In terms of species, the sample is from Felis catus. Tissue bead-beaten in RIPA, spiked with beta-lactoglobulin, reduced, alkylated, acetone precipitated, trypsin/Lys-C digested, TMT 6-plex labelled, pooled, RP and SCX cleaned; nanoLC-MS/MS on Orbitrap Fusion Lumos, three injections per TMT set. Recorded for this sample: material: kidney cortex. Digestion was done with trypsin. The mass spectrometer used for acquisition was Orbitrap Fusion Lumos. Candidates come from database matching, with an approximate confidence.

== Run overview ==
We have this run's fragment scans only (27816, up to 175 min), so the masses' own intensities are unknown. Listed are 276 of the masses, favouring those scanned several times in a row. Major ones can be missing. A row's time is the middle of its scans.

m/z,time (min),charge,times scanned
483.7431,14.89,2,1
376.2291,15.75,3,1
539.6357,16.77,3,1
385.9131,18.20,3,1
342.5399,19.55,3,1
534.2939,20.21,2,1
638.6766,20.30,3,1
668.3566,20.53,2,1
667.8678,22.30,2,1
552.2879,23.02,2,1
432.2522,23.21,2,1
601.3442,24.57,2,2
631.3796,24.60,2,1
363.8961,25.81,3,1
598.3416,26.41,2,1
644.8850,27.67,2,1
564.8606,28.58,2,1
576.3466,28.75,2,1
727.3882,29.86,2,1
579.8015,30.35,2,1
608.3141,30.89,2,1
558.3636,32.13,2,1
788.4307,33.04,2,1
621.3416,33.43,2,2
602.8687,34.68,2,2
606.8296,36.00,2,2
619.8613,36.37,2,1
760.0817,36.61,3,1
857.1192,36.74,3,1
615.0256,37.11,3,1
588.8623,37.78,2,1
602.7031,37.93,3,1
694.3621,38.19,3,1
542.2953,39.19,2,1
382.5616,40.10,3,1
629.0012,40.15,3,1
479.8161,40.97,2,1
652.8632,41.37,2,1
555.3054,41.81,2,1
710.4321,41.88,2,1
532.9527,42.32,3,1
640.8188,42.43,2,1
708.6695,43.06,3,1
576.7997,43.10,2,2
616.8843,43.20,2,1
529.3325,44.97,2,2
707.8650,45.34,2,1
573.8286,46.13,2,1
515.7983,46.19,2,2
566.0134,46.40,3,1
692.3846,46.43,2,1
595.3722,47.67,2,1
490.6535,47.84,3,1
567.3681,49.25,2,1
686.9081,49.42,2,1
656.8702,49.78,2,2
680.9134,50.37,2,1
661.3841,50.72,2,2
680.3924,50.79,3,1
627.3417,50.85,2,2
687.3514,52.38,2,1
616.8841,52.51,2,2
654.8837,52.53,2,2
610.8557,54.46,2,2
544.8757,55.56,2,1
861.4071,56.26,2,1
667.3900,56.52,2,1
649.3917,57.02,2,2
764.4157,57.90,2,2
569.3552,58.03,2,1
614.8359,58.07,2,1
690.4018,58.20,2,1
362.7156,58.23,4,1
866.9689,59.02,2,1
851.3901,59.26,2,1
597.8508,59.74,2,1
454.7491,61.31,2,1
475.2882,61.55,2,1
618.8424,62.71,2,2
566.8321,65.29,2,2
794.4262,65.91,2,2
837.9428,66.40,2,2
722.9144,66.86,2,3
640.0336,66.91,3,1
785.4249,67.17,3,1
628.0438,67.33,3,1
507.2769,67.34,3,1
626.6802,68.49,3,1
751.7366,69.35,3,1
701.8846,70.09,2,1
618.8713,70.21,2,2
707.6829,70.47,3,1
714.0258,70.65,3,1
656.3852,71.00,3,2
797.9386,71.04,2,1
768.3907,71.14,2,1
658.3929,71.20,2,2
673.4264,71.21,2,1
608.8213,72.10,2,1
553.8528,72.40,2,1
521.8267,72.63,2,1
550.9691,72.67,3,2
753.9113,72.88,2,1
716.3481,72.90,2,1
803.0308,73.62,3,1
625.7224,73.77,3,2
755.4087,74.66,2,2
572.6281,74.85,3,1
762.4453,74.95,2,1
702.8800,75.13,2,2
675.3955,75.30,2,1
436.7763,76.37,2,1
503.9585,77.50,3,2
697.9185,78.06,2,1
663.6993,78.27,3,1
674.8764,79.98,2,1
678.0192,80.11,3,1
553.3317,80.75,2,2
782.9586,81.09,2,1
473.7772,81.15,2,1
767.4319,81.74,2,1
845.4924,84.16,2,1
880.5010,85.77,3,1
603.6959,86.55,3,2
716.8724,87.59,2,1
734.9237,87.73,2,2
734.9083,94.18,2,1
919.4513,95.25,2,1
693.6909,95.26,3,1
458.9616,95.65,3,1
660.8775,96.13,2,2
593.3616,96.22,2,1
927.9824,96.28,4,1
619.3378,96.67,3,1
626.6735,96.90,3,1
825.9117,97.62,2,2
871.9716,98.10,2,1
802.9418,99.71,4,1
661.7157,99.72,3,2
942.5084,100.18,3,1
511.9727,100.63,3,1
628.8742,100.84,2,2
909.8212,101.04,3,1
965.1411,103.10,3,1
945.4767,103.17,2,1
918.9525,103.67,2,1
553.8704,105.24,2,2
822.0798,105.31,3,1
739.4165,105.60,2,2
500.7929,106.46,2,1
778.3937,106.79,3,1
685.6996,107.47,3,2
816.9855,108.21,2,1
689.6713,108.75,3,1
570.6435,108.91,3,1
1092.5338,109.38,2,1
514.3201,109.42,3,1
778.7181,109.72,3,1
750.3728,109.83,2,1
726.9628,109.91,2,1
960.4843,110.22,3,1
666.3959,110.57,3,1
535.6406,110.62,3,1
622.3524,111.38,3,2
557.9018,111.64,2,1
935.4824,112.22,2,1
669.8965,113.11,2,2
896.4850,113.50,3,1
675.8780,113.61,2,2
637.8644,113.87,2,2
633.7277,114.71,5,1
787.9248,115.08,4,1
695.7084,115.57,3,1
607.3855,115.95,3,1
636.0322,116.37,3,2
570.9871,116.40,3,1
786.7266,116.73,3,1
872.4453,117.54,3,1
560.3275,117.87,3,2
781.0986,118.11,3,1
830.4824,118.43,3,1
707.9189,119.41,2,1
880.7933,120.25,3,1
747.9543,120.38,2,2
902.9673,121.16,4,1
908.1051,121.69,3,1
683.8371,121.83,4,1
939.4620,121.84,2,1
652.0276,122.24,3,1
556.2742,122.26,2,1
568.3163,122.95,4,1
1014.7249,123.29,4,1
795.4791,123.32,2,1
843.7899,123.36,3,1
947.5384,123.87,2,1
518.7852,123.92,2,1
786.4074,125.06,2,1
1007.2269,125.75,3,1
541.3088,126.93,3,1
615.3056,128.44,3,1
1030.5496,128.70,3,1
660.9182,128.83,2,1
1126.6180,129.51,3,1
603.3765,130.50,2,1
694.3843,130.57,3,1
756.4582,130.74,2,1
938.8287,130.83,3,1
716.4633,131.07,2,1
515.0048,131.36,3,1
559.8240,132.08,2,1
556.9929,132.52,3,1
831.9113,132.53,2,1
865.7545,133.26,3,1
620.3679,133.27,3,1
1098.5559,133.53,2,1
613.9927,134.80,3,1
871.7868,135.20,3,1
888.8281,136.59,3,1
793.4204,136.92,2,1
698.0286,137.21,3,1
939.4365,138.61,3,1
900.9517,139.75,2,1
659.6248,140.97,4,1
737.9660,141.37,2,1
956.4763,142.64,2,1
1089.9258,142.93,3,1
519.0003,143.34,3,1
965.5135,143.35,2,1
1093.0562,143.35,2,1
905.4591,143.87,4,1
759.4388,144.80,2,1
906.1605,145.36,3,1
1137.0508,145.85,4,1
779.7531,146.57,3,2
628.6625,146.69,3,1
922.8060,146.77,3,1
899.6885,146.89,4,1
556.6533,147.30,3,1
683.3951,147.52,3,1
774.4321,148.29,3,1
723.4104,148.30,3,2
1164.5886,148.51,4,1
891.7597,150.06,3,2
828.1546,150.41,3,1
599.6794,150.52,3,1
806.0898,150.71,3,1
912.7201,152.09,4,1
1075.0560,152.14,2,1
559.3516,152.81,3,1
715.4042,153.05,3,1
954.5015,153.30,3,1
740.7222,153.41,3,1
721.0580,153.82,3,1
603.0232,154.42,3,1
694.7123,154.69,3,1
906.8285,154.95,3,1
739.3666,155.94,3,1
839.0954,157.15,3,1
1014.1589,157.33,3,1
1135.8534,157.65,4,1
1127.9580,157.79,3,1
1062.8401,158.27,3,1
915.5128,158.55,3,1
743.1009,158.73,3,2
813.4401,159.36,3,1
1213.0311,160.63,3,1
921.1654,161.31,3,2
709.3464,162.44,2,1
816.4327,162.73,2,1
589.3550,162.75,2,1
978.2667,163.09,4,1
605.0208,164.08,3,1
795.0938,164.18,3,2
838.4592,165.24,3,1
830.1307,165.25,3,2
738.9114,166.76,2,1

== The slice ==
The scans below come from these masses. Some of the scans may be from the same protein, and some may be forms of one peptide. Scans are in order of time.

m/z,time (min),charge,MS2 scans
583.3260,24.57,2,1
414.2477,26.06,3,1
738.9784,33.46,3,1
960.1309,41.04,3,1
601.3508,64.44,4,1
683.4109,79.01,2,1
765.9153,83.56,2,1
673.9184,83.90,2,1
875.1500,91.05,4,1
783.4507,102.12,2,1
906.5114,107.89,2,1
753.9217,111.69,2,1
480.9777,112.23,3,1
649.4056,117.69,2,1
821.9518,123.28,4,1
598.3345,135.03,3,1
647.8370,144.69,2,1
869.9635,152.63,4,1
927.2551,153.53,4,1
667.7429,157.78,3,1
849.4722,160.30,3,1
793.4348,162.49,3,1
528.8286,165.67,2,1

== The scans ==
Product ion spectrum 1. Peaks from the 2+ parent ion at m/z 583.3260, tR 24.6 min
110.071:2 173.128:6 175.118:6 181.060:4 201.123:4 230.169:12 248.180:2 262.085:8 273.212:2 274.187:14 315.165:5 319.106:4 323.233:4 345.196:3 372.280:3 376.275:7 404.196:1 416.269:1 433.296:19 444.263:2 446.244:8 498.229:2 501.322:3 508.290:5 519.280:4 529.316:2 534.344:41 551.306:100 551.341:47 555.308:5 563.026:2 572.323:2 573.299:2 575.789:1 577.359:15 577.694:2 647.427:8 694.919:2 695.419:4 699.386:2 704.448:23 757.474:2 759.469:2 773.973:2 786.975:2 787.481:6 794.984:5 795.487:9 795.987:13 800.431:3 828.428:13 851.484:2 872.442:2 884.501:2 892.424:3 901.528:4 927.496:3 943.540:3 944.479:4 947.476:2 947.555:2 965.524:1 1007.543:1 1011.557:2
Top candidate: TVNM[Oxidation]GLTGK[TMT6plex]
Confidence in the match: very high, 99%
Source protein: Acyl-CoA dehydrogenase family member 9 (ACAD9, A0ABI7WV79)
Labelled peaks:
| m/z | ion |
|---|---|
| 534.344 | y3 |
| 704.448 | y5 |
| 433.296 | y2 |
| 230.169 | cleaved tag |
| 647.427 | y4 |
| 376.275 | y1 |
| 173.128 | a2 |
| 787.481 | y6-64 |
| 315.165 | b3 |
| 319.106 | internal NM[Oxidation]G |
| 201.123 | b2 |
| 901.528 | y7-64 |
| 851.484 | y6 |
| 965.524 | y7 |
| 416.269 | y2-17 |

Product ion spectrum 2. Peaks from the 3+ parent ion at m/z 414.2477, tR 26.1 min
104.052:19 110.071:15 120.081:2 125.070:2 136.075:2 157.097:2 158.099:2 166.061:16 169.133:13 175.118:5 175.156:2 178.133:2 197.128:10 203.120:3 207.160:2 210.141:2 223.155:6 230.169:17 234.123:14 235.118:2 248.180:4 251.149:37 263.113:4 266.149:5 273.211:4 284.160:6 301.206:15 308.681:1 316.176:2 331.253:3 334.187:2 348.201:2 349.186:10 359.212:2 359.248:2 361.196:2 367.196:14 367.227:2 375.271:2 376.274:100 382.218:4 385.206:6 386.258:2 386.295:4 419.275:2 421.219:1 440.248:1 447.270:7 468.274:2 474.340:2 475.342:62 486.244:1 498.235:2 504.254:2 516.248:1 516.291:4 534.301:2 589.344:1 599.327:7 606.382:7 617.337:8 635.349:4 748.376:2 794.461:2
Top candidate: unassigned

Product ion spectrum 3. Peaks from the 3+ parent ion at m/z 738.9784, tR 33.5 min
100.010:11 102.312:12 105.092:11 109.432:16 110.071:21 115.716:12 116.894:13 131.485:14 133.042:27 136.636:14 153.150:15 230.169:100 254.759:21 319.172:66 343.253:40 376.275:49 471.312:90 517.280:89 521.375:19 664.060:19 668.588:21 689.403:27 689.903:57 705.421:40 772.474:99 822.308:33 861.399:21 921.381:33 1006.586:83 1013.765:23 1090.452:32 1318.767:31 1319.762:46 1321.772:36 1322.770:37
Top candidate: [TMT6plex]-GETPC[Carbamidomethyl]SC[Carbamidomethyl]C[Carbamidomethyl]IVNNC[Carbamidomethyl]N[Deamidated]GSR
Confidence in the match: low, 40%
Source protein: Carbohydrate kinase PfkB domain-containing protein (KHK, A0ABI7XFM4), if the peptide is right
Labelled peaks:
| m/z | ion |
|---|---|
| 230.169 | cleaved tag |
| 517.280 | b3 |
| 319.172 | y3 |
| 921.381 | y8 |
| 822.308 | y7 |
| 133.042 | C(cam) immonium |
| 861.399 | b6 |

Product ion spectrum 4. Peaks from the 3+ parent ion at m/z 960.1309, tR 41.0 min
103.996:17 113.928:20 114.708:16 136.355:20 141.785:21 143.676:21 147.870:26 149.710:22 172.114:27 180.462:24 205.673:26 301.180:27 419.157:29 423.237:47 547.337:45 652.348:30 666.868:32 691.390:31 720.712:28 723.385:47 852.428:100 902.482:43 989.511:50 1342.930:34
Top candidate: [TMT6plex]-TSSFAEPGGGGGGGGGGPGGSASGPGGSGGGK[TMT6plex] at M+1
Confidence in the match: high, 90%
Source protein: [tau protein] kinase (GSK3A, A0ABI7ZR49)
Labelled peaks:
| m/z | ion |
|---|---|
| 852.428 | b6 |
| 989.511 | y10 |
| 723.385 | b5 |
| 423.237 | y8^2 |
| 547.337 | y4 |
| 902.482 | y9 |
| 691.390 | y6 |
| 652.348 | b4 |

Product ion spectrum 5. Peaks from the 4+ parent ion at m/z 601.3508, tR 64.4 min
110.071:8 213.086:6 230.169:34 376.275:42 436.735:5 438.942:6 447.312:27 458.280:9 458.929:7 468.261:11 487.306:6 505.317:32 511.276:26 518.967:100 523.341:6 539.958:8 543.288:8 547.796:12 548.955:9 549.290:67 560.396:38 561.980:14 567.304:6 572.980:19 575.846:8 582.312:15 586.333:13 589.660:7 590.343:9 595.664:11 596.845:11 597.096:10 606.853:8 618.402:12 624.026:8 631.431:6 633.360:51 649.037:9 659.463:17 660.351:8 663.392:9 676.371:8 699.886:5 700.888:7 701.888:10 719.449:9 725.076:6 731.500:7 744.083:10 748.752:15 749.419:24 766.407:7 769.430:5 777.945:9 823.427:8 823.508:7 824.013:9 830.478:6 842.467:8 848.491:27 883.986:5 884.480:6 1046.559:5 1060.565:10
Top candidate: [TMT6plex]-IDREEK[TMT6plex]IPDETLEK[TMT6plex]
Confidence in the match: very high, 99%
Source protein: Acyl-CoA dehydrogenase family member 9 (ACAD9, A0ABI7WV79)
Labelled peaks:
| m/z | ion |
|---|---|
| 518.967 | b9^3 |
| 633.360 | b12^3 |
| 376.275 | y1 |
| 230.169 | cleaved tag |
| 505.317 | y2 |
| 848.491 | y5 |
| 561.980 | b10^3 |
| 618.402 | y3 |
| 595.664 | b11^3 |
| 596.845 | p-18^4 |
| 597.096 | p-17^4 |
| 1060.565 | y7 |
| 649.037 | y12^3 |
| 777.945 | b9^2 |
| 663.392 | b7-17^2 |
| 719.449 | y4 |
| 458.280 | b2 |
| 676.371 | b13^3 |
| 606.853 | b6-17^2 |
| 842.467 | b10^2 |
| 830.478 | y10^2 |
| 487.306 | y2-18 |
| 884.480 | b11-17^2 |
| 213.086 | internal PD |
| 769.430 | b9-17^2 |
| 436.735 | b5^2 |
| 883.986 | b11-18^2 |

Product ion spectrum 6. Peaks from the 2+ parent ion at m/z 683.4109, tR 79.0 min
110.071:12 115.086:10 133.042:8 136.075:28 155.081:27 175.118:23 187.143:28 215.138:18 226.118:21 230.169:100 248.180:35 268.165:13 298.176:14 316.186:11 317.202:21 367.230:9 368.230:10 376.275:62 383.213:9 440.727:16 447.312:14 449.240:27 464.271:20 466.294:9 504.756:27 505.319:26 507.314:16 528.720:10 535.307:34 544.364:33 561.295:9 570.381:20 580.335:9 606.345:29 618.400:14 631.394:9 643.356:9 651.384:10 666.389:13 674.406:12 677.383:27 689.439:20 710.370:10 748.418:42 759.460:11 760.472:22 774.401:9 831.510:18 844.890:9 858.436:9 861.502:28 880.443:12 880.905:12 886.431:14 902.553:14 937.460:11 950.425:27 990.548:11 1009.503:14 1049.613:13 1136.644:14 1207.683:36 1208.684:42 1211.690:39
Top candidate: [TMT6plex]-SFAAAAIEK[TMT6plex]
Confidence in the match: very high, 99%
Source protein: isoleucine--tRNA ligase (IARS2, A0ABI7W322)
Labelled peaks:
| m/z | ion |
|---|---|
| 230.169 | cleaved tag |
| 376.275 | y1 |
| 748.418 | b6 |
| 535.307 | b3 |
| 606.345 | b4 |
| 861.502 | b7 |
| 677.383 | b5 |
| 505.319 | y2 |
| 760.472 | y5 |
| 317.202 | b1 |
| 464.271 | b2 |
| 689.439 | y4 |
| 831.510 | y6 |
| 507.314 | a3 |
| 902.553 | y7 |
| 618.400 | y3 |
| 1049.613 | y8 |
| 674.406 | p-18^2 |
| 990.548 | b8 |

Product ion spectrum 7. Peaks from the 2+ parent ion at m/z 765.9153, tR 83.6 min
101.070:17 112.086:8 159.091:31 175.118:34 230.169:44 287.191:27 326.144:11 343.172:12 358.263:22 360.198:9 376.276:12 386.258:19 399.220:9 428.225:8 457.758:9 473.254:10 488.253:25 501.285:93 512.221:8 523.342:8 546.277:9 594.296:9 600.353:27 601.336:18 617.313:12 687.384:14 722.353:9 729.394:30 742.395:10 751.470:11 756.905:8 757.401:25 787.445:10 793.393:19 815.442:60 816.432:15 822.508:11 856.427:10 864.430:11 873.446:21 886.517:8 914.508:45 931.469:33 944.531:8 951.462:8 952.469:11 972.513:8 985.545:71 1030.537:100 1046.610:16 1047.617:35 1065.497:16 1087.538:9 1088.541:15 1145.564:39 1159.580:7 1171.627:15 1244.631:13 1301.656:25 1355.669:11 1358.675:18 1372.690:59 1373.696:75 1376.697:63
Top candidate: [TMT6plex]-GVDVSQVAWQGR
Confidence in the match: very high, 99%
Source protein: Carbohydrate kinase PfkB domain-containing protein (KHK, A0ABI7XFM4)
Labelled peaks:
| m/z | ion |
|---|---|
| 1030.537 | y9 |
| 501.285 | b3 |
| 985.545 | b8 |
| 815.442 | b6 |
| 914.508 | b7 |
| 230.169 | cleaved tag |
| 1145.564 | y10 |
| 175.118 | y1 |
| 931.469 | y8 |
| 159.091 | W immonium |
| 287.191 | b1 |
| 600.353 | b4 |
| 757.401 | p-17^2 |
| 358.263 | a2 |
| 386.258 | b2 |
| 101.070 | Q immonium |
| 1171.627 | b9 |
| 687.384 | b5 |
| 1244.631 | y11 |
| 617.313 | y5 |
| 343.172 | y3-17 |
| 787.445 | a6 |
| 360.198 | y3 |
| 546.277 | y4 |
| 112.086 | R-17 immonium |
| 886.517 | a7 |
| 756.905 | p-18^2 |
Looks chimeric with: [TMT6plex]-EELQSGVDAANSAAQQYQR, 3+, precursor 765.38. Ions: b2 488.253, y4 594.296, b3 601.336, y5 722.353, b4 729.394, y6 793.393, y7 864.430, b6 873.446, y8 951.462, b7 972.513, y9 1065.497, b8 1087.538

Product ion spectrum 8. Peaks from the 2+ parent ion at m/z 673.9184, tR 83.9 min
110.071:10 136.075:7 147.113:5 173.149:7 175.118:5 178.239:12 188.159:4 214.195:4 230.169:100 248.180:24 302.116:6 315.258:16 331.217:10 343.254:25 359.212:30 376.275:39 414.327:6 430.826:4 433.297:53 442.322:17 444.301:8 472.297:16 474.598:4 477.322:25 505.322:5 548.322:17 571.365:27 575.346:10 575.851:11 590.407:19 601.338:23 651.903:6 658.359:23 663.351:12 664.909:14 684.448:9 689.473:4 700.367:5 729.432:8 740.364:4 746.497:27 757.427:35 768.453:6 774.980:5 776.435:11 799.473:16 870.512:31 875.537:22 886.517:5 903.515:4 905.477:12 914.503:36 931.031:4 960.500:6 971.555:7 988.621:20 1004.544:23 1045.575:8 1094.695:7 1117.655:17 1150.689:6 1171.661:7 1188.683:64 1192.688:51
Top candidate: [TMT6plex]-ELEGVITK[TMT6plex]
Confidence in the match: very high, 99%
Source protein: General vesicular transport factor p115 (USO1, A0ABI7X9N0)
Labelled peaks:
| m/z | ion |
|---|---|
| 230.169 | cleaved tag |
| 376.275 | y1 |
| 757.427 | b5 |
| 870.512 | b6 |
| 359.212 | b1 |
| 746.497 | y5 |
| 477.322 | y2 |
| 658.359 | b4 |
| 601.338 | b3 |
| 875.537 | y6 |
| 988.621 | y7 |
| 590.407 | y3 |
| 472.297 | b2 |
| 664.909 | p-18^2 |
| 331.217 | a1 |
| 444.301 | a2 |
| 729.432 | a5 |
| 971.555 | b7 |
| 689.473 | y4 |

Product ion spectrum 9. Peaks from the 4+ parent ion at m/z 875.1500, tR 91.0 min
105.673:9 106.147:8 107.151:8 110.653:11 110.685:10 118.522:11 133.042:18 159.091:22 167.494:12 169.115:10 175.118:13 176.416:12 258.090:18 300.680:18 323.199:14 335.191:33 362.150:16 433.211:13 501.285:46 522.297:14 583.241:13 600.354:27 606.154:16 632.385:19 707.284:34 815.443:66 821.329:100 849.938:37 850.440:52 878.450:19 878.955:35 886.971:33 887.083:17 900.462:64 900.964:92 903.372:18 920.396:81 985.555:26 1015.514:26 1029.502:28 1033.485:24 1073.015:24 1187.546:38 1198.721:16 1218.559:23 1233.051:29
Top candidate: [TMT6plex]-GVDVSQVAWQGRGETPC[Carbamidomethyl]SC[Carbamidomethyl]C[Carbamidomethyl]IVNNC[Carbamidomethyl]NGSR at M+1
Confidence in the match: high, 90%
Source protein: Carbohydrate kinase PfkB domain-containing protein (KHK, A0ABI7XFM4)
Labelled peaks:
| m/z | ion |
|---|---|
| 821.329 | y7 |
| 900.964 | b15^2 M+1 |
| 920.396 | y8 |
| 815.443 | b6 |
| 900.462 | b15^2 |
| 850.440 | b14^2 M+1 |
| 501.285 | b3 |
| 849.938 | b14^2 |
| 707.284 | y6 |
| 600.354 | b4 |
| 985.555 | b8 |
| 1033.485 | y9 |
| 159.091 | W immonium |
| 258.090 | internal PC[Carbamidomethyl] |
| 903.372 | y8-17 |
| 133.042 | C(cam) immonium |
| 433.211 | y4 |
| 175.118 | y1 |

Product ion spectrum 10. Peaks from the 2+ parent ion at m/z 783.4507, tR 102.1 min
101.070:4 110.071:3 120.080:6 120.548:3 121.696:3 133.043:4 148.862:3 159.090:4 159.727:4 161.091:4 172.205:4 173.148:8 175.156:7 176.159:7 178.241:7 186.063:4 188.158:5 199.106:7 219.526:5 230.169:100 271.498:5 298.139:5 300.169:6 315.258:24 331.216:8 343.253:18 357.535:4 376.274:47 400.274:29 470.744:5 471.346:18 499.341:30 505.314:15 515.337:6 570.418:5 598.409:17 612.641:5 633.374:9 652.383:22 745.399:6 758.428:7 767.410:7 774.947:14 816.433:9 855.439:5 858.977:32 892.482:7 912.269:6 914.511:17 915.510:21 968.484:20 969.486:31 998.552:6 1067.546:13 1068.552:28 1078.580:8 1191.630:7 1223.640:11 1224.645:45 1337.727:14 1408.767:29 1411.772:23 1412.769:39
Top candidate: [TMT6plex]-IGVVGGSDFEK[TMT6plex]
Confidence in the match: very high, 99%
Source protein: Phosphomannomutase (PMM2, A0ABI7WP65)
Labelled peaks:
| m/z | ion |
|---|---|
| 230.169 | cleaved tag |
| 376.274 | y1 |
| 499.341 | b3 |
| 400.274 | b2 |
| 315.258 | a1 |
| 652.383 | y3 |
| 968.484 | y7 |
| 471.346 | a3 |
| 343.253 | b1 |
| 598.409 | b4 |
| 914.511 | b8 |
| 505.314 | y2 |
| 1067.546 | y8 |
| 1223.640 | y10 |
| 767.410 | y4 |
| 120.080 | F immonium |
| 570.418 | a4 |

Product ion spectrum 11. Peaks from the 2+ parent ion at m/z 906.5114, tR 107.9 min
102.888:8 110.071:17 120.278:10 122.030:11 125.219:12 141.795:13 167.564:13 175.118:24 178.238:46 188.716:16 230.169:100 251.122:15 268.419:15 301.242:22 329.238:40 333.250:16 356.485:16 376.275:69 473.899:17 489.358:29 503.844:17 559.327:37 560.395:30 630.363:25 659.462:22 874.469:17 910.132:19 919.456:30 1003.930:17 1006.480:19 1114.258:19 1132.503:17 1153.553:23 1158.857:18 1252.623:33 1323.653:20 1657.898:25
Top candidate: [TMT6plex]-VTEASSDSFVAIK[TMT6plex]
Confidence in the match: very high, 99%
Source protein: UBX domain-containing protein 4 (UBXN4, A0ABI7ZAM2)
Labelled peaks:
| m/z | ion |
|---|---|
| 230.169 | cleaved tag |
| 376.275 | y1 |
| 329.238 | b1 |
| 559.327 | b3 |
| 1252.623 | b10 |
| 560.395 | y3 |
| 919.456 | b7 |
| 489.358 | y2 |
| 630.363 | b4 |
| 1153.553 | b9 |
| 301.242 | a1 |
| 659.462 | y4 |
| 1323.653 | b11 |
| 1006.480 | b8 |

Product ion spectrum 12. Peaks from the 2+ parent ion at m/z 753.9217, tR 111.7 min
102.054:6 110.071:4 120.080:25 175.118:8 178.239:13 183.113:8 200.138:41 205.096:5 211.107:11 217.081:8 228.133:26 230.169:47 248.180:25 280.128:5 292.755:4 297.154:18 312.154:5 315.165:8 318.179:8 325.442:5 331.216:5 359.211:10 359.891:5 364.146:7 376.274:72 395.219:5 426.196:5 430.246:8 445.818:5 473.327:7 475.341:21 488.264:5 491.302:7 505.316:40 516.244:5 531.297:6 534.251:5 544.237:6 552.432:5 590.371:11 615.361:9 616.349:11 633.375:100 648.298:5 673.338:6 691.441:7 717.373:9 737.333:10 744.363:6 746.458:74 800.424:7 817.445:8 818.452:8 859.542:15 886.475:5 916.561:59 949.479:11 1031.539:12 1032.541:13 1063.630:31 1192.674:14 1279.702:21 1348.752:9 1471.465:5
Top candidate: NLSEFGLIQEK[TMT6plex]
Confidence in the match: very high, 99%
Source protein: Acyl-CoA dehydrogenase family member 9 (ACAD9, A0ABI7WV79)
Labelled peaks:
| m/z | ion |
|---|---|
| 633.375 | y3 |
| 746.458 | y4 |
| 376.274 | y1 |
| 916.561 | y6 |
| 230.169 | cleaved tag |
| 200.138 | a2 |
| 505.316 | y2 |
| 1063.630 | y7 |
| 228.133 | b2 |
| 120.080 | F immonium |
| 1279.702 | y9 |
| 297.154 | b3-18 |
| 859.542 | y5 |
| 1192.674 | y8 |
| 616.349 | y3-17 |
| 211.107 | b2-17 |
| 615.361 | y3-18 |
| 315.165 | b3 |
| 217.081 | internal SE |
| 318.179 | internal FGL |
| 364.146 | internal SEF |
| 102.054 | E immonium |
| 205.096 | internal FG |
| 426.196 | b4-18 |
| 648.298 | b6 |

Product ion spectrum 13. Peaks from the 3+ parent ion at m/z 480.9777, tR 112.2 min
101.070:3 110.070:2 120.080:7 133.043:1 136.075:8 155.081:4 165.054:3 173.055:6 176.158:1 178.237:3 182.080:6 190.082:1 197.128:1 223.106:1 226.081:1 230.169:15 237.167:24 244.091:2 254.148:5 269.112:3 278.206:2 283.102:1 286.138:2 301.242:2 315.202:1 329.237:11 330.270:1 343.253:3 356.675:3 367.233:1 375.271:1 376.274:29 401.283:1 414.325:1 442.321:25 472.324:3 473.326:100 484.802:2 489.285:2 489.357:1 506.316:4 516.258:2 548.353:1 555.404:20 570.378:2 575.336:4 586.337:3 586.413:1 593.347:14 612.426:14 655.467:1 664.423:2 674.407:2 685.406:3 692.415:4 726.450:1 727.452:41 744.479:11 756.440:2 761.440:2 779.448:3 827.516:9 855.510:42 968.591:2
Top candidate: [TMT6plex]-VLLGDQIPK[TMT6plex]
Confidence in the match: very high, 99%
Source protein: Proteasome subunit beta (PSMB6, A0ABI7ZXE7)
Labelled peaks:
| m/z | ion |
|---|---|
| 473.326 | y2 |
| 855.510 | b6 |
| 727.452 | b5 |
| 376.274 | y1 |
| 442.321 | b2 |
| 237.167 | y2^2 |
| 555.404 | b3 |
| 230.169 | cleaved tag |
| 612.426 | b4 |
| 329.237 | b1 |
| 827.516 | a6 |
| 173.055 | internal GD |
| 101.070 | Q immonium |
| 301.242 | a1 |
| 244.091 | internal DQ |
| 968.591 | b7 |
| 286.138 | internal LGD |
| 414.325 | a2 |
| 586.413 | y3 |

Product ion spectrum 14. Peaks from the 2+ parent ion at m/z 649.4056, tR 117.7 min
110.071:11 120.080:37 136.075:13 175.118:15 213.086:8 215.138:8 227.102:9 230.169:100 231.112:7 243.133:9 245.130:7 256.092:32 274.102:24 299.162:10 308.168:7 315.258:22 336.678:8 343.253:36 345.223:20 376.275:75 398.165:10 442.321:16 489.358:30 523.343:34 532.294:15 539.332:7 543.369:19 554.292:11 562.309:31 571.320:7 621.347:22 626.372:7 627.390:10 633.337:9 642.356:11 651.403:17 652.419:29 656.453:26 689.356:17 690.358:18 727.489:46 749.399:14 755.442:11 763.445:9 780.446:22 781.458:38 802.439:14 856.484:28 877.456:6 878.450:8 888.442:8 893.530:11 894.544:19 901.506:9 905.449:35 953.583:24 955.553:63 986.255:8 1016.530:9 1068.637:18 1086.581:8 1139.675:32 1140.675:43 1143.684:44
Top candidate: [TMT6plex]-IVTLAPELGR
Confidence in the match: very high, 99%
Source protein: N-acetylglucosamine-6-phosphate deacetylase (GTPBP3, A0ABI7WKQ7)
Labelled peaks:
| m/z | ion |
|---|---|
| 230.169 | cleaved tag |
| 955.553 | y9 |
| 727.489 | b5 |
| 343.253 | b1 |
| 856.484 | y8 |
| 656.453 | b4 |
| 953.583 | b7 |
| 315.258 | a1 |
| 345.223 | y3 |
| 543.369 | b3 |
| 442.321 | b2 |
| 175.118 | y1 |
| 755.442 | y7 |
| 642.356 | y6 |
| 554.292 | y5-17 |
| 571.320 | y5 |

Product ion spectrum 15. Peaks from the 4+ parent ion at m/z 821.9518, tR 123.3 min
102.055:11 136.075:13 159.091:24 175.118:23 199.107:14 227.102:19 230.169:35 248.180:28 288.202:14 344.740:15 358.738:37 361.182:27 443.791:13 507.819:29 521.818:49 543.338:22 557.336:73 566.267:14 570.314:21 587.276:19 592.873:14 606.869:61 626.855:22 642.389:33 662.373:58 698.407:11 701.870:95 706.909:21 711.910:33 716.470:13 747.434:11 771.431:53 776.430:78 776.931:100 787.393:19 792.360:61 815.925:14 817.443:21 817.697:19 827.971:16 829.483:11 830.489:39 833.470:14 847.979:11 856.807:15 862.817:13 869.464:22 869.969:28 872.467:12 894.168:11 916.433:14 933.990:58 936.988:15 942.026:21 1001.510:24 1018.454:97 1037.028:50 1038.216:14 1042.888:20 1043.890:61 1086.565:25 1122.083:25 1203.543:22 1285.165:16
Top candidate: [TMT6plex]-K[TMT6plex]EPTQAVAEEILDK[TMT6plex]EESLPEGER
Confidence in the match: very high, 99%
Source protein: FERM domain-containing protein (EPB41L2, A0ABI7X4X9)
Labelled peaks:
| m/z | ion |
|---|---|
| 701.870 | y10^2 |
| 557.336 | b6^2 |
| 606.869 | b7^2 |
| 771.431 | b10^2 |
| 1037.028 | y16^2 |
| 521.818 | b5^2 |
| 358.738 | b2^2 |
| 230.169 | cleaved tag |
| 642.389 | b8^2 |
| 361.182 | y3 |
| 1122.083 | y18^2 |
| 1086.565 | y17^2 |
| 1001.510 | y15^2 |
| 175.118 | y1 |
| 942.026 | b13^2 |
| 817.443 | p-18^4 |
| 706.909 | b9^2 |
| 227.102 | internal EP |
| 787.393 | y7 |
| 817.697 | p-17^4 |
| 587.276 | y5 |
| 827.971 | b11^2 |
| 1285.165 | y21^2 |
| 936.988 | y14^2 |
| 199.107 | internal PT |
| 833.470 | b16^3 |
| 916.433 | y8 |
| 815.925 | y12^2 |
| 716.470 | b2 |
| 872.467 | y13^2 |
| 747.434 | b14^3 |
| 102.055 | E immonium |

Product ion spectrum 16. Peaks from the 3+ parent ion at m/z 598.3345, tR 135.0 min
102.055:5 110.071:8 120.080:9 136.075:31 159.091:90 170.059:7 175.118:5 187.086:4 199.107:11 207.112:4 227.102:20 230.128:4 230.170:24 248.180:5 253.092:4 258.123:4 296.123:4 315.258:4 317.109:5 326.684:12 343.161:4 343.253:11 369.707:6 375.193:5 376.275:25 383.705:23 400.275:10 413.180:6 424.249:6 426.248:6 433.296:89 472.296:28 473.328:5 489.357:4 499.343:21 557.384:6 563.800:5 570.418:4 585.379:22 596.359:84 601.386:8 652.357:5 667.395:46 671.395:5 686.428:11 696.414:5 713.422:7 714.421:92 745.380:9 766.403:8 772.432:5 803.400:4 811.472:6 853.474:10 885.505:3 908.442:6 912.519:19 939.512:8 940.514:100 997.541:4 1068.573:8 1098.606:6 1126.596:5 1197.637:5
Top candidate: [TMT6plex]-LEIEPEWAYGK[TMT6plex]
Confidence in the match: very high, 99%
Source protein: peptidylprolyl isomerase (FKBP3, A0ABI7WIB1)
Labelled peaks:
| m/z | ion |
|---|---|
| 940.514 | b6 |
| 714.421 | b4 |
| 159.091 | W immonium |
| 433.296 | y2 |
| 596.359 | y3 |
| 667.395 | y4 |
| 136.075 | Y immonium |
| 472.296 | b2 |
| 376.275 | y1 |
| 230.170 | cleaved tag |
| 585.379 | b3 |
| 227.102 | internal EP |
| 912.519 | a6 |
| 686.428 | a4 |
| 199.107 | internal EP-28 |
| 343.253 | b1 |
| 853.474 | y5 |
| 811.472 | b5 |
| 413.180 | internal PEW |
| 1098.606 | a7 |
| 557.384 | a3 |
| 1126.596 | b7 |
| 696.414 | b4-18 |
| 102.055 | E immonium |
| 1197.637 | b8 |
| 258.123 | internal WA |
| 230.128 | internal WA-28 |
| 315.258 | a1 |

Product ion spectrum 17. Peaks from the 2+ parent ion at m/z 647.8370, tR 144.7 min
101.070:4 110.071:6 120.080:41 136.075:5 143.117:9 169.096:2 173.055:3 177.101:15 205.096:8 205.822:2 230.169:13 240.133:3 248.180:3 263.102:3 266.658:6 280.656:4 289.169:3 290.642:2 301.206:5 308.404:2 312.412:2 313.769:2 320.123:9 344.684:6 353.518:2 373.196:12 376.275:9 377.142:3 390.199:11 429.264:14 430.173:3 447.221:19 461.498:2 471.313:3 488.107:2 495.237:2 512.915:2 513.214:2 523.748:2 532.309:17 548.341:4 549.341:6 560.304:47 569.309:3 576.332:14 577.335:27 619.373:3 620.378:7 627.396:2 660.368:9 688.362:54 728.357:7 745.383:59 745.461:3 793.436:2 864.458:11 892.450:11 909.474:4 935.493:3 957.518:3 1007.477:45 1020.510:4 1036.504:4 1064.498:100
Top candidate: [TMT6plex]-C[Carbamidomethyl]GLQGFDGIV
Confidence in the match: very high, 99%
Source protein: Carbohydrate kinase PfkB domain-containing protein (KHK, A0ABI7XFM4)
Labelled peaks:
| m/z | ion |
|---|---|
| 1064.498 | b8 |
| 745.383 | b5 |
| 688.362 | b4 |
| 560.304 | b3 |
| 1007.477 | b7 |
| 120.080 | F immonium |
| 447.221 | b2 |
| 532.309 | a3 |
| 177.101 | internal GF-28 |
| 230.169 | cleaved tag |
| 390.199 | b1 |
| 864.458 | a6 |
| 892.450 | b6 |
| 660.368 | a4 |
| 320.123 | internal GFD |
| 205.096 | internal GF |
| 728.357 | b5-17 |
| 1036.504 | a8 |
| 101.070 | Q immonium |
| 377.142 | internal GFDG |
| 263.102 | internal FD |
| 173.055 | internal DG |

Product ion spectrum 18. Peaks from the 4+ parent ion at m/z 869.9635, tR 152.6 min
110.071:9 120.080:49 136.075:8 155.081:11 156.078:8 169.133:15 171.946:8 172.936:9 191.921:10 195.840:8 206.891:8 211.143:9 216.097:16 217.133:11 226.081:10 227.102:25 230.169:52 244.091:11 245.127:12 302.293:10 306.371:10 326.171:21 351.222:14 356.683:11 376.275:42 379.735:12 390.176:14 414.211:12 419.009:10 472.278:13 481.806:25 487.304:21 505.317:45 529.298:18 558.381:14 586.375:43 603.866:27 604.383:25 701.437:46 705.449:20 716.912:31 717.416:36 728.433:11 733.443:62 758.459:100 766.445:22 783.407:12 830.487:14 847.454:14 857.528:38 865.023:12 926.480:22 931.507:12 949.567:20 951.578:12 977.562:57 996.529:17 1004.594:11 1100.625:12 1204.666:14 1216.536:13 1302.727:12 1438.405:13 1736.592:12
Top candidate: K[TMT6plex]EVFPFPEVSQDELNEINQFVGPVEK[TMT6plex]
Confidence in the match: very high, 99%
Source protein: Acyl-CoA dehydrogenase family member 9 (ACAD9, A0ABI7WV79)
Labelled peaks:
| m/z | ion |
|---|---|
| 758.459 | y5 |
| 733.443 | b4 |
| 977.562 | b6 |
| 230.169 | cleaved tag |
| 120.080 | F immonium |
| 701.437 | y4 |
| 505.317 | y2 |
| 586.375 | b3 |
| 376.275 | y1 |
| 857.528 | y6 |
| 604.383 | y3 |
| 227.102 | internal PE |
| 487.304 | b2 |
| 326.171 | internal PEV |
| 949.567 | a6 |
| 705.449 | a4 |
| 529.298 | b7-17^2 |
| 216.097 | internal SQ |
| 351.222 | y4^2 |
| 830.487 | b5 |
| 390.176 | internal NQF |
| 558.381 | a3 |
| 379.735 | y5^2 |
| 1302.727 | b9 |
| 245.127 | internal FP |
| 244.091 | internal QD |
| 1004.594 | y7 |
| 217.133 | internal FP-28 |
| 155.081 | internal GP |

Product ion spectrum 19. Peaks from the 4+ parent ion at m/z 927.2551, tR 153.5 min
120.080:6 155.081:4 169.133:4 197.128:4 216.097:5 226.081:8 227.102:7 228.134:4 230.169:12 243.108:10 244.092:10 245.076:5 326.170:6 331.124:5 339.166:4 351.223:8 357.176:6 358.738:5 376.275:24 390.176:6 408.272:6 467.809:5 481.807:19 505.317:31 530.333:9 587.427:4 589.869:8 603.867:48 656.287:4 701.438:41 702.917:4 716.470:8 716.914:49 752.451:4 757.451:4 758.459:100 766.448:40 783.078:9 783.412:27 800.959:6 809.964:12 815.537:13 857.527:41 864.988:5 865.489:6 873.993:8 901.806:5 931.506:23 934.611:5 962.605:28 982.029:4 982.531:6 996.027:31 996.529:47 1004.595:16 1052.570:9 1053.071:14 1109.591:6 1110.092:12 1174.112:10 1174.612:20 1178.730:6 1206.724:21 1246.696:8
Against scan 18, the neutral mass is about 229.17 Da heavier. The peaks in common include that scan's y1, y2, y4, y4^2, y5, y6 and y7. Moved by the same mass: that scan's b2 to 716.470, b3 to 815.537, b4 to 962.605, b6 to 1206.724.
Top candidate: [TMT6plex]-K[TMT6plex]EVFPFPEVSQDELNEINQFVGPVEK[TMT6plex]
Confidence in the match: very high, 99%
Source protein: Acyl-CoA dehydrogenase family member 9 (ACAD9, A0ABI7WV79)
Labelled peaks:
| m/z | ion |
|---|---|
| 758.459 | y5 |
| 716.914 | b8^2 |
| 603.867 | b6^2 |
| 996.529 | b13^2 M+1 |
| 701.438 | y4 |
| 857.527 | y6 |
| 766.448 | b9^2 |
| 505.317 | y2 |
| 996.027 | b13^2 |
| 962.605 | b4 |
| 376.275 | y1 |
| 931.506 | b12^2 |
| 1206.724 | b6 |
| 1174.612 | b16^2 M+1 |
| 481.807 | b4^2 |
| 1004.595 | y7 |
| 1053.071 | b14^2 M+1 |
| 815.537 | b3 |
| 809.964 | b10^2 |
| 230.169 | cleaved tag |
| 1110.092 | b15^2 M+1 |
| 244.092 | internal QD |
| 1174.112 | b16^2 |
| 243.108 | internal NQ |
| 1052.570 | b14^2 |
| 530.333 | b5^2 |
| 351.223 | y4^2 |
| 873.993 | b11^2 |
| 1246.696 | y9 |
| 716.470 | b2 |
| 227.102 | internal PE |
| 1109.591 | b15^2 |
| 326.170 | internal PEV |
| 800.959 | b10-18^2 |
| 390.176 | internal NQF |
| 865.489 | b11-18^2 M+1 |
| 357.176 | internal ELN |
| 1178.730 | a6 |
| 120.080 | F immonium |
| 408.272 | b3^2 |
| 331.124 | internal SQD |
| 245.076 | internal DE |
| 216.097 | internal SQ |
| 934.611 | a4 |
| 358.738 | b2^2 |
| 864.988 | b11-18^2 |
| 228.134 | internal LN |
| 169.133 | internal PV-28 |
| 339.166 | internal ELN-18 |
| 656.287 | internal PEVSQD |
| 587.427 | b1 |
| 197.128 | internal PV |
| 155.081 | internal GP |

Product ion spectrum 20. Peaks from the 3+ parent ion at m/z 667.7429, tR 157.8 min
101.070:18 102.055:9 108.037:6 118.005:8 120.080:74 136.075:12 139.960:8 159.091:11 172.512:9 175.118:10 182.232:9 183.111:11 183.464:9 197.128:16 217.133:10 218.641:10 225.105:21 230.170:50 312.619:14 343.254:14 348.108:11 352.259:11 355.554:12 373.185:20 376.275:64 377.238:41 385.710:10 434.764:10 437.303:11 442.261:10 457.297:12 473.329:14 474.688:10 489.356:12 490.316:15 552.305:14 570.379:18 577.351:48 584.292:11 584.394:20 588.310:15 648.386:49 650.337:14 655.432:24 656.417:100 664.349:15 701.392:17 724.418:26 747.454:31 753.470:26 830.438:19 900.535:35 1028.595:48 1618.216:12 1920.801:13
Top candidate: [TMT6plex]-VIVDPFQILVASNK[TMT6plex]
Confidence in the match: very high, 98%
Source protein: TP53RK binding protein (TPRKB, A0ABI7XEZ8)
Labelled peaks:
| m/z | ion |
|---|---|
| 656.417 | b4 |
| 120.080 | F immonium |
| 376.275 | y1 |
| 230.170 | cleaved tag |
| 648.386 | y4 |
| 577.351 | y3 |
| 1028.595 | b7 |
| 900.535 | b6 |
| 747.454 | y5 |
| 753.470 | b5 |
| 373.185 | internal PFQ |
| 101.070 | Q immonium |
| 490.316 | y2 |

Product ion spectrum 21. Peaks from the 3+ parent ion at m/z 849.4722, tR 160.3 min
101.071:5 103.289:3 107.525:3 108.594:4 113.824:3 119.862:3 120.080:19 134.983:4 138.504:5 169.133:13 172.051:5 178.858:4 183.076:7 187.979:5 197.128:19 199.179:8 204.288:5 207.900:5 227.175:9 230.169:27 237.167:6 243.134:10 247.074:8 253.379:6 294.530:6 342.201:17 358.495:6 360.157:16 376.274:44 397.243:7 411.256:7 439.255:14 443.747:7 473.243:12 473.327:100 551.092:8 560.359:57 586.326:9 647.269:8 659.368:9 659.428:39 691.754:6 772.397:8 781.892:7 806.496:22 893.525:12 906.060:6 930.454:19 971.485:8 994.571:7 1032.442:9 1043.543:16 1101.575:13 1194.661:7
Top candidate: no peptide assigned

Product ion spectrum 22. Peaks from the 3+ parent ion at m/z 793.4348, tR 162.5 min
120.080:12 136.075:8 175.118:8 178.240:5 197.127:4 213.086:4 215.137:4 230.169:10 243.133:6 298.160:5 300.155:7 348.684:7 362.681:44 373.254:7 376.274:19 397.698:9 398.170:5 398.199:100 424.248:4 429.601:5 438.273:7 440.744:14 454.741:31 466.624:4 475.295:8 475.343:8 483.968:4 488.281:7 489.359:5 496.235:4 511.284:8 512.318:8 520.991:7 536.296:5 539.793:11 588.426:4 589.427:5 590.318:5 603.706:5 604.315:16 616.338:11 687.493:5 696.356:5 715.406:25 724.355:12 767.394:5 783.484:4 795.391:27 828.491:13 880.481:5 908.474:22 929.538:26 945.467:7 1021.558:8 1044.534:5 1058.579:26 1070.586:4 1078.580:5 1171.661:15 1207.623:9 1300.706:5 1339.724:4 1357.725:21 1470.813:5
Top candidate: [TMT6plex]-GHGGGEALLGELETLVQDVVR
Confidence in the match: very high, 99%
Source protein: Fatty acid desaturase domain-containing protein (FADS6, A0ABI8AL84)
Labelled peaks:
| m/z | ion |
|---|---|
| 398.199 | b7^2 |
| 362.681 | b6^2 |
| 454.741 | b8^2 |
| 795.391 | b7 |
| 929.538 | y8 |
| 1058.579 | y9 |
| 715.406 | y6 |
| 908.474 | b8 |
| 1357.725 | y12 |
| 604.315 | b11^2 |
| 1171.661 | y10 |
| 828.491 | y7 |
| 724.355 | b6 |
| 539.793 | b10^2 |
| 616.338 | y5 |
| 230.169 | cleaved tag |
| 1207.623 | b11 |
| 511.284 | b9^2 |
| 1021.558 | b9 |
| 175.118 | y1 |
| 300.155 | internal LGE |
| 488.281 | y4 |
| 373.254 | y3 |
| 243.133 | internal EL |
| 767.394 | a7 |
| 1078.580 | b10 |
| 1470.813 | y13 |
| 298.160 | b5^2 |
| 880.481 | a8 |
| 1300.706 | y11 |
| 1044.534 | b19-17^2 |
| 696.356 | a6 |
| 197.127 | internal TL-18 |
| 215.137 | internal TL |
| 424.248 | b2 |
| 1339.724 | y12-18 |

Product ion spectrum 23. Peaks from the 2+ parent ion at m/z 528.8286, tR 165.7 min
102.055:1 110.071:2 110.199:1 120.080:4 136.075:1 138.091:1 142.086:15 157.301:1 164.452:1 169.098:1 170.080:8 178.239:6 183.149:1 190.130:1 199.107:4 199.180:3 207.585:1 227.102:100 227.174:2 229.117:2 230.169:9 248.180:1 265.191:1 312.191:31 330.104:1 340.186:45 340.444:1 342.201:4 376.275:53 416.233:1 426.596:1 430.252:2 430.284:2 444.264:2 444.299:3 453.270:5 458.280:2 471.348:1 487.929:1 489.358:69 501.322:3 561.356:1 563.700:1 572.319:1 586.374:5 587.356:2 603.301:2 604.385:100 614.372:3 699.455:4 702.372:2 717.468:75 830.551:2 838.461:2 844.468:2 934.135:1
Top candidate: [Acetyl]-SPLVELK[TMT6plex]
Confidence in the match: high, 95%
Source protein: U6 snRNA-associated Sm-like protein LSm4 (LSM4, A0ABI7YNH2)
Labelled peaks:
| m/z | ion |
|---|---|
| 227.102 | b2 |
| 717.468 | y4 |
| 489.358 | y2 |
| 376.275 | y1 |
| 340.186 | b3 |
| 312.191 | a3 |
| 230.169 | cleaved tag |
| 199.107 | a2 |
| 699.455 | y4-18 |
| 342.201 | internal LVE |
| 830.551 | y5 |
| 229.117 | internal VE |
| 471.348 | y2-18 |
| 102.055 | a1 |

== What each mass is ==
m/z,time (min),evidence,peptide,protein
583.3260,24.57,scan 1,TVNM[Oxidation]GLTGK[TMT6plex],ACAD9
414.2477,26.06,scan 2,unlabelled,-
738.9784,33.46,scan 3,[TMT6plex]-GETPC[Carbamidomethyl]SC[Carbamidomethyl]C[Carbamidomethyl]IVNNC[Carbamidomethyl]N[Deamidated]GSR (only a guess),"KHK, if the peptide is right"
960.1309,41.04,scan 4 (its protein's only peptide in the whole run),[TMT6plex]-TSSFAEPGGGGGGGGGGPGGSASGPGGSGGGK[TMT6plex] at M+1,GSK3A (rests on one peptide)
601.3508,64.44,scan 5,[TMT6plex]-IDREEK[TMT6plex]IPDETLEK[TMT6plex],ACAD9
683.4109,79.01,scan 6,[TMT6plex]-SFAAAAIEK[TMT6plex],IARS2
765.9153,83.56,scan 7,[TMT6plex]-GVDVSQVAWQGR,KHK
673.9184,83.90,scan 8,[TMT6plex]-ELEGVITK[TMT6plex],USO1
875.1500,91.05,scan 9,[TMT6plex]-GVDVSQVAWQGRGETPC[Carbamidomethyl]SC[Carbamidomethyl]C[Carbamidomethyl]IVNNC[Carbamidomethyl]NGSR at M+1,KHK
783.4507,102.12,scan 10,[TMT6plex]-IGVVGGSDFEK[TMT6plex],PMM2
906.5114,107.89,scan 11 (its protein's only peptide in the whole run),[TMT6plex]-VTEASSDSFVAIK[TMT6plex],UBXN4 (rests on one peptide)
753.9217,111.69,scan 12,NLSEFGLIQEK[TMT6plex],ACAD9
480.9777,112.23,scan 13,[TMT6plex]-VLLGDQIPK[TMT6plex],PSMB6
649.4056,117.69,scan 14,[TMT6plex]-IVTLAPELGR,GTPBP3
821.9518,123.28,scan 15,[TMT6plex]-K[TMT6plex]EPTQAVAEEILDK[TMT6plex]EESLPEGER,EPB41L2
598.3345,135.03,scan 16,[TMT6plex]-LEIEPEWAYGK[TMT6plex],FKBP3
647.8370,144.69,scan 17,[TMT6plex]-C[Carbamidomethyl]GLQGFDGIV,KHK
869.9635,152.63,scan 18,K[TMT6plex]EVFPFPEVSQDELNEINQFVGPVEK[TMT6plex],ACAD9
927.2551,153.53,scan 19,[TMT6plex]-K[TMT6plex]EVFPFPEVSQDELNEINQFVGPVEK[TMT6plex],ACAD9
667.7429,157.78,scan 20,[TMT6plex]-VIVDPFQILVASNK[TMT6plex],TPRKB
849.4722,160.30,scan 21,unlabelled,-
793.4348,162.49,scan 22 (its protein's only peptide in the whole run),[TMT6plex]-GHGGGEALLGELETLVQDVVR,FADS6 (rests on one peptide)
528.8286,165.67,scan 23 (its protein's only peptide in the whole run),[Acetyl]-SPLVELK[TMT6plex],LSM4 (rests on one peptide)

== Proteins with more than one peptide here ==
- Scans 1, 5, 12, 18 and 19: 4 peptides of Acyl-CoA dehydrogenase family member 9 (ACAD9, A0ABI7WV79). These scans cover residues 51-76, 87-100, 335-345 and 478-486 of its 621 residues.
- Scans 7, 9 and 17: 3 peptides of Carbohydrate kinase PfkB domain-containing protein (KHK, A0ABI7XFM4). These scans cover residues 125-153 and 334-343 of its 343 residues. Scan 3 may belong here too.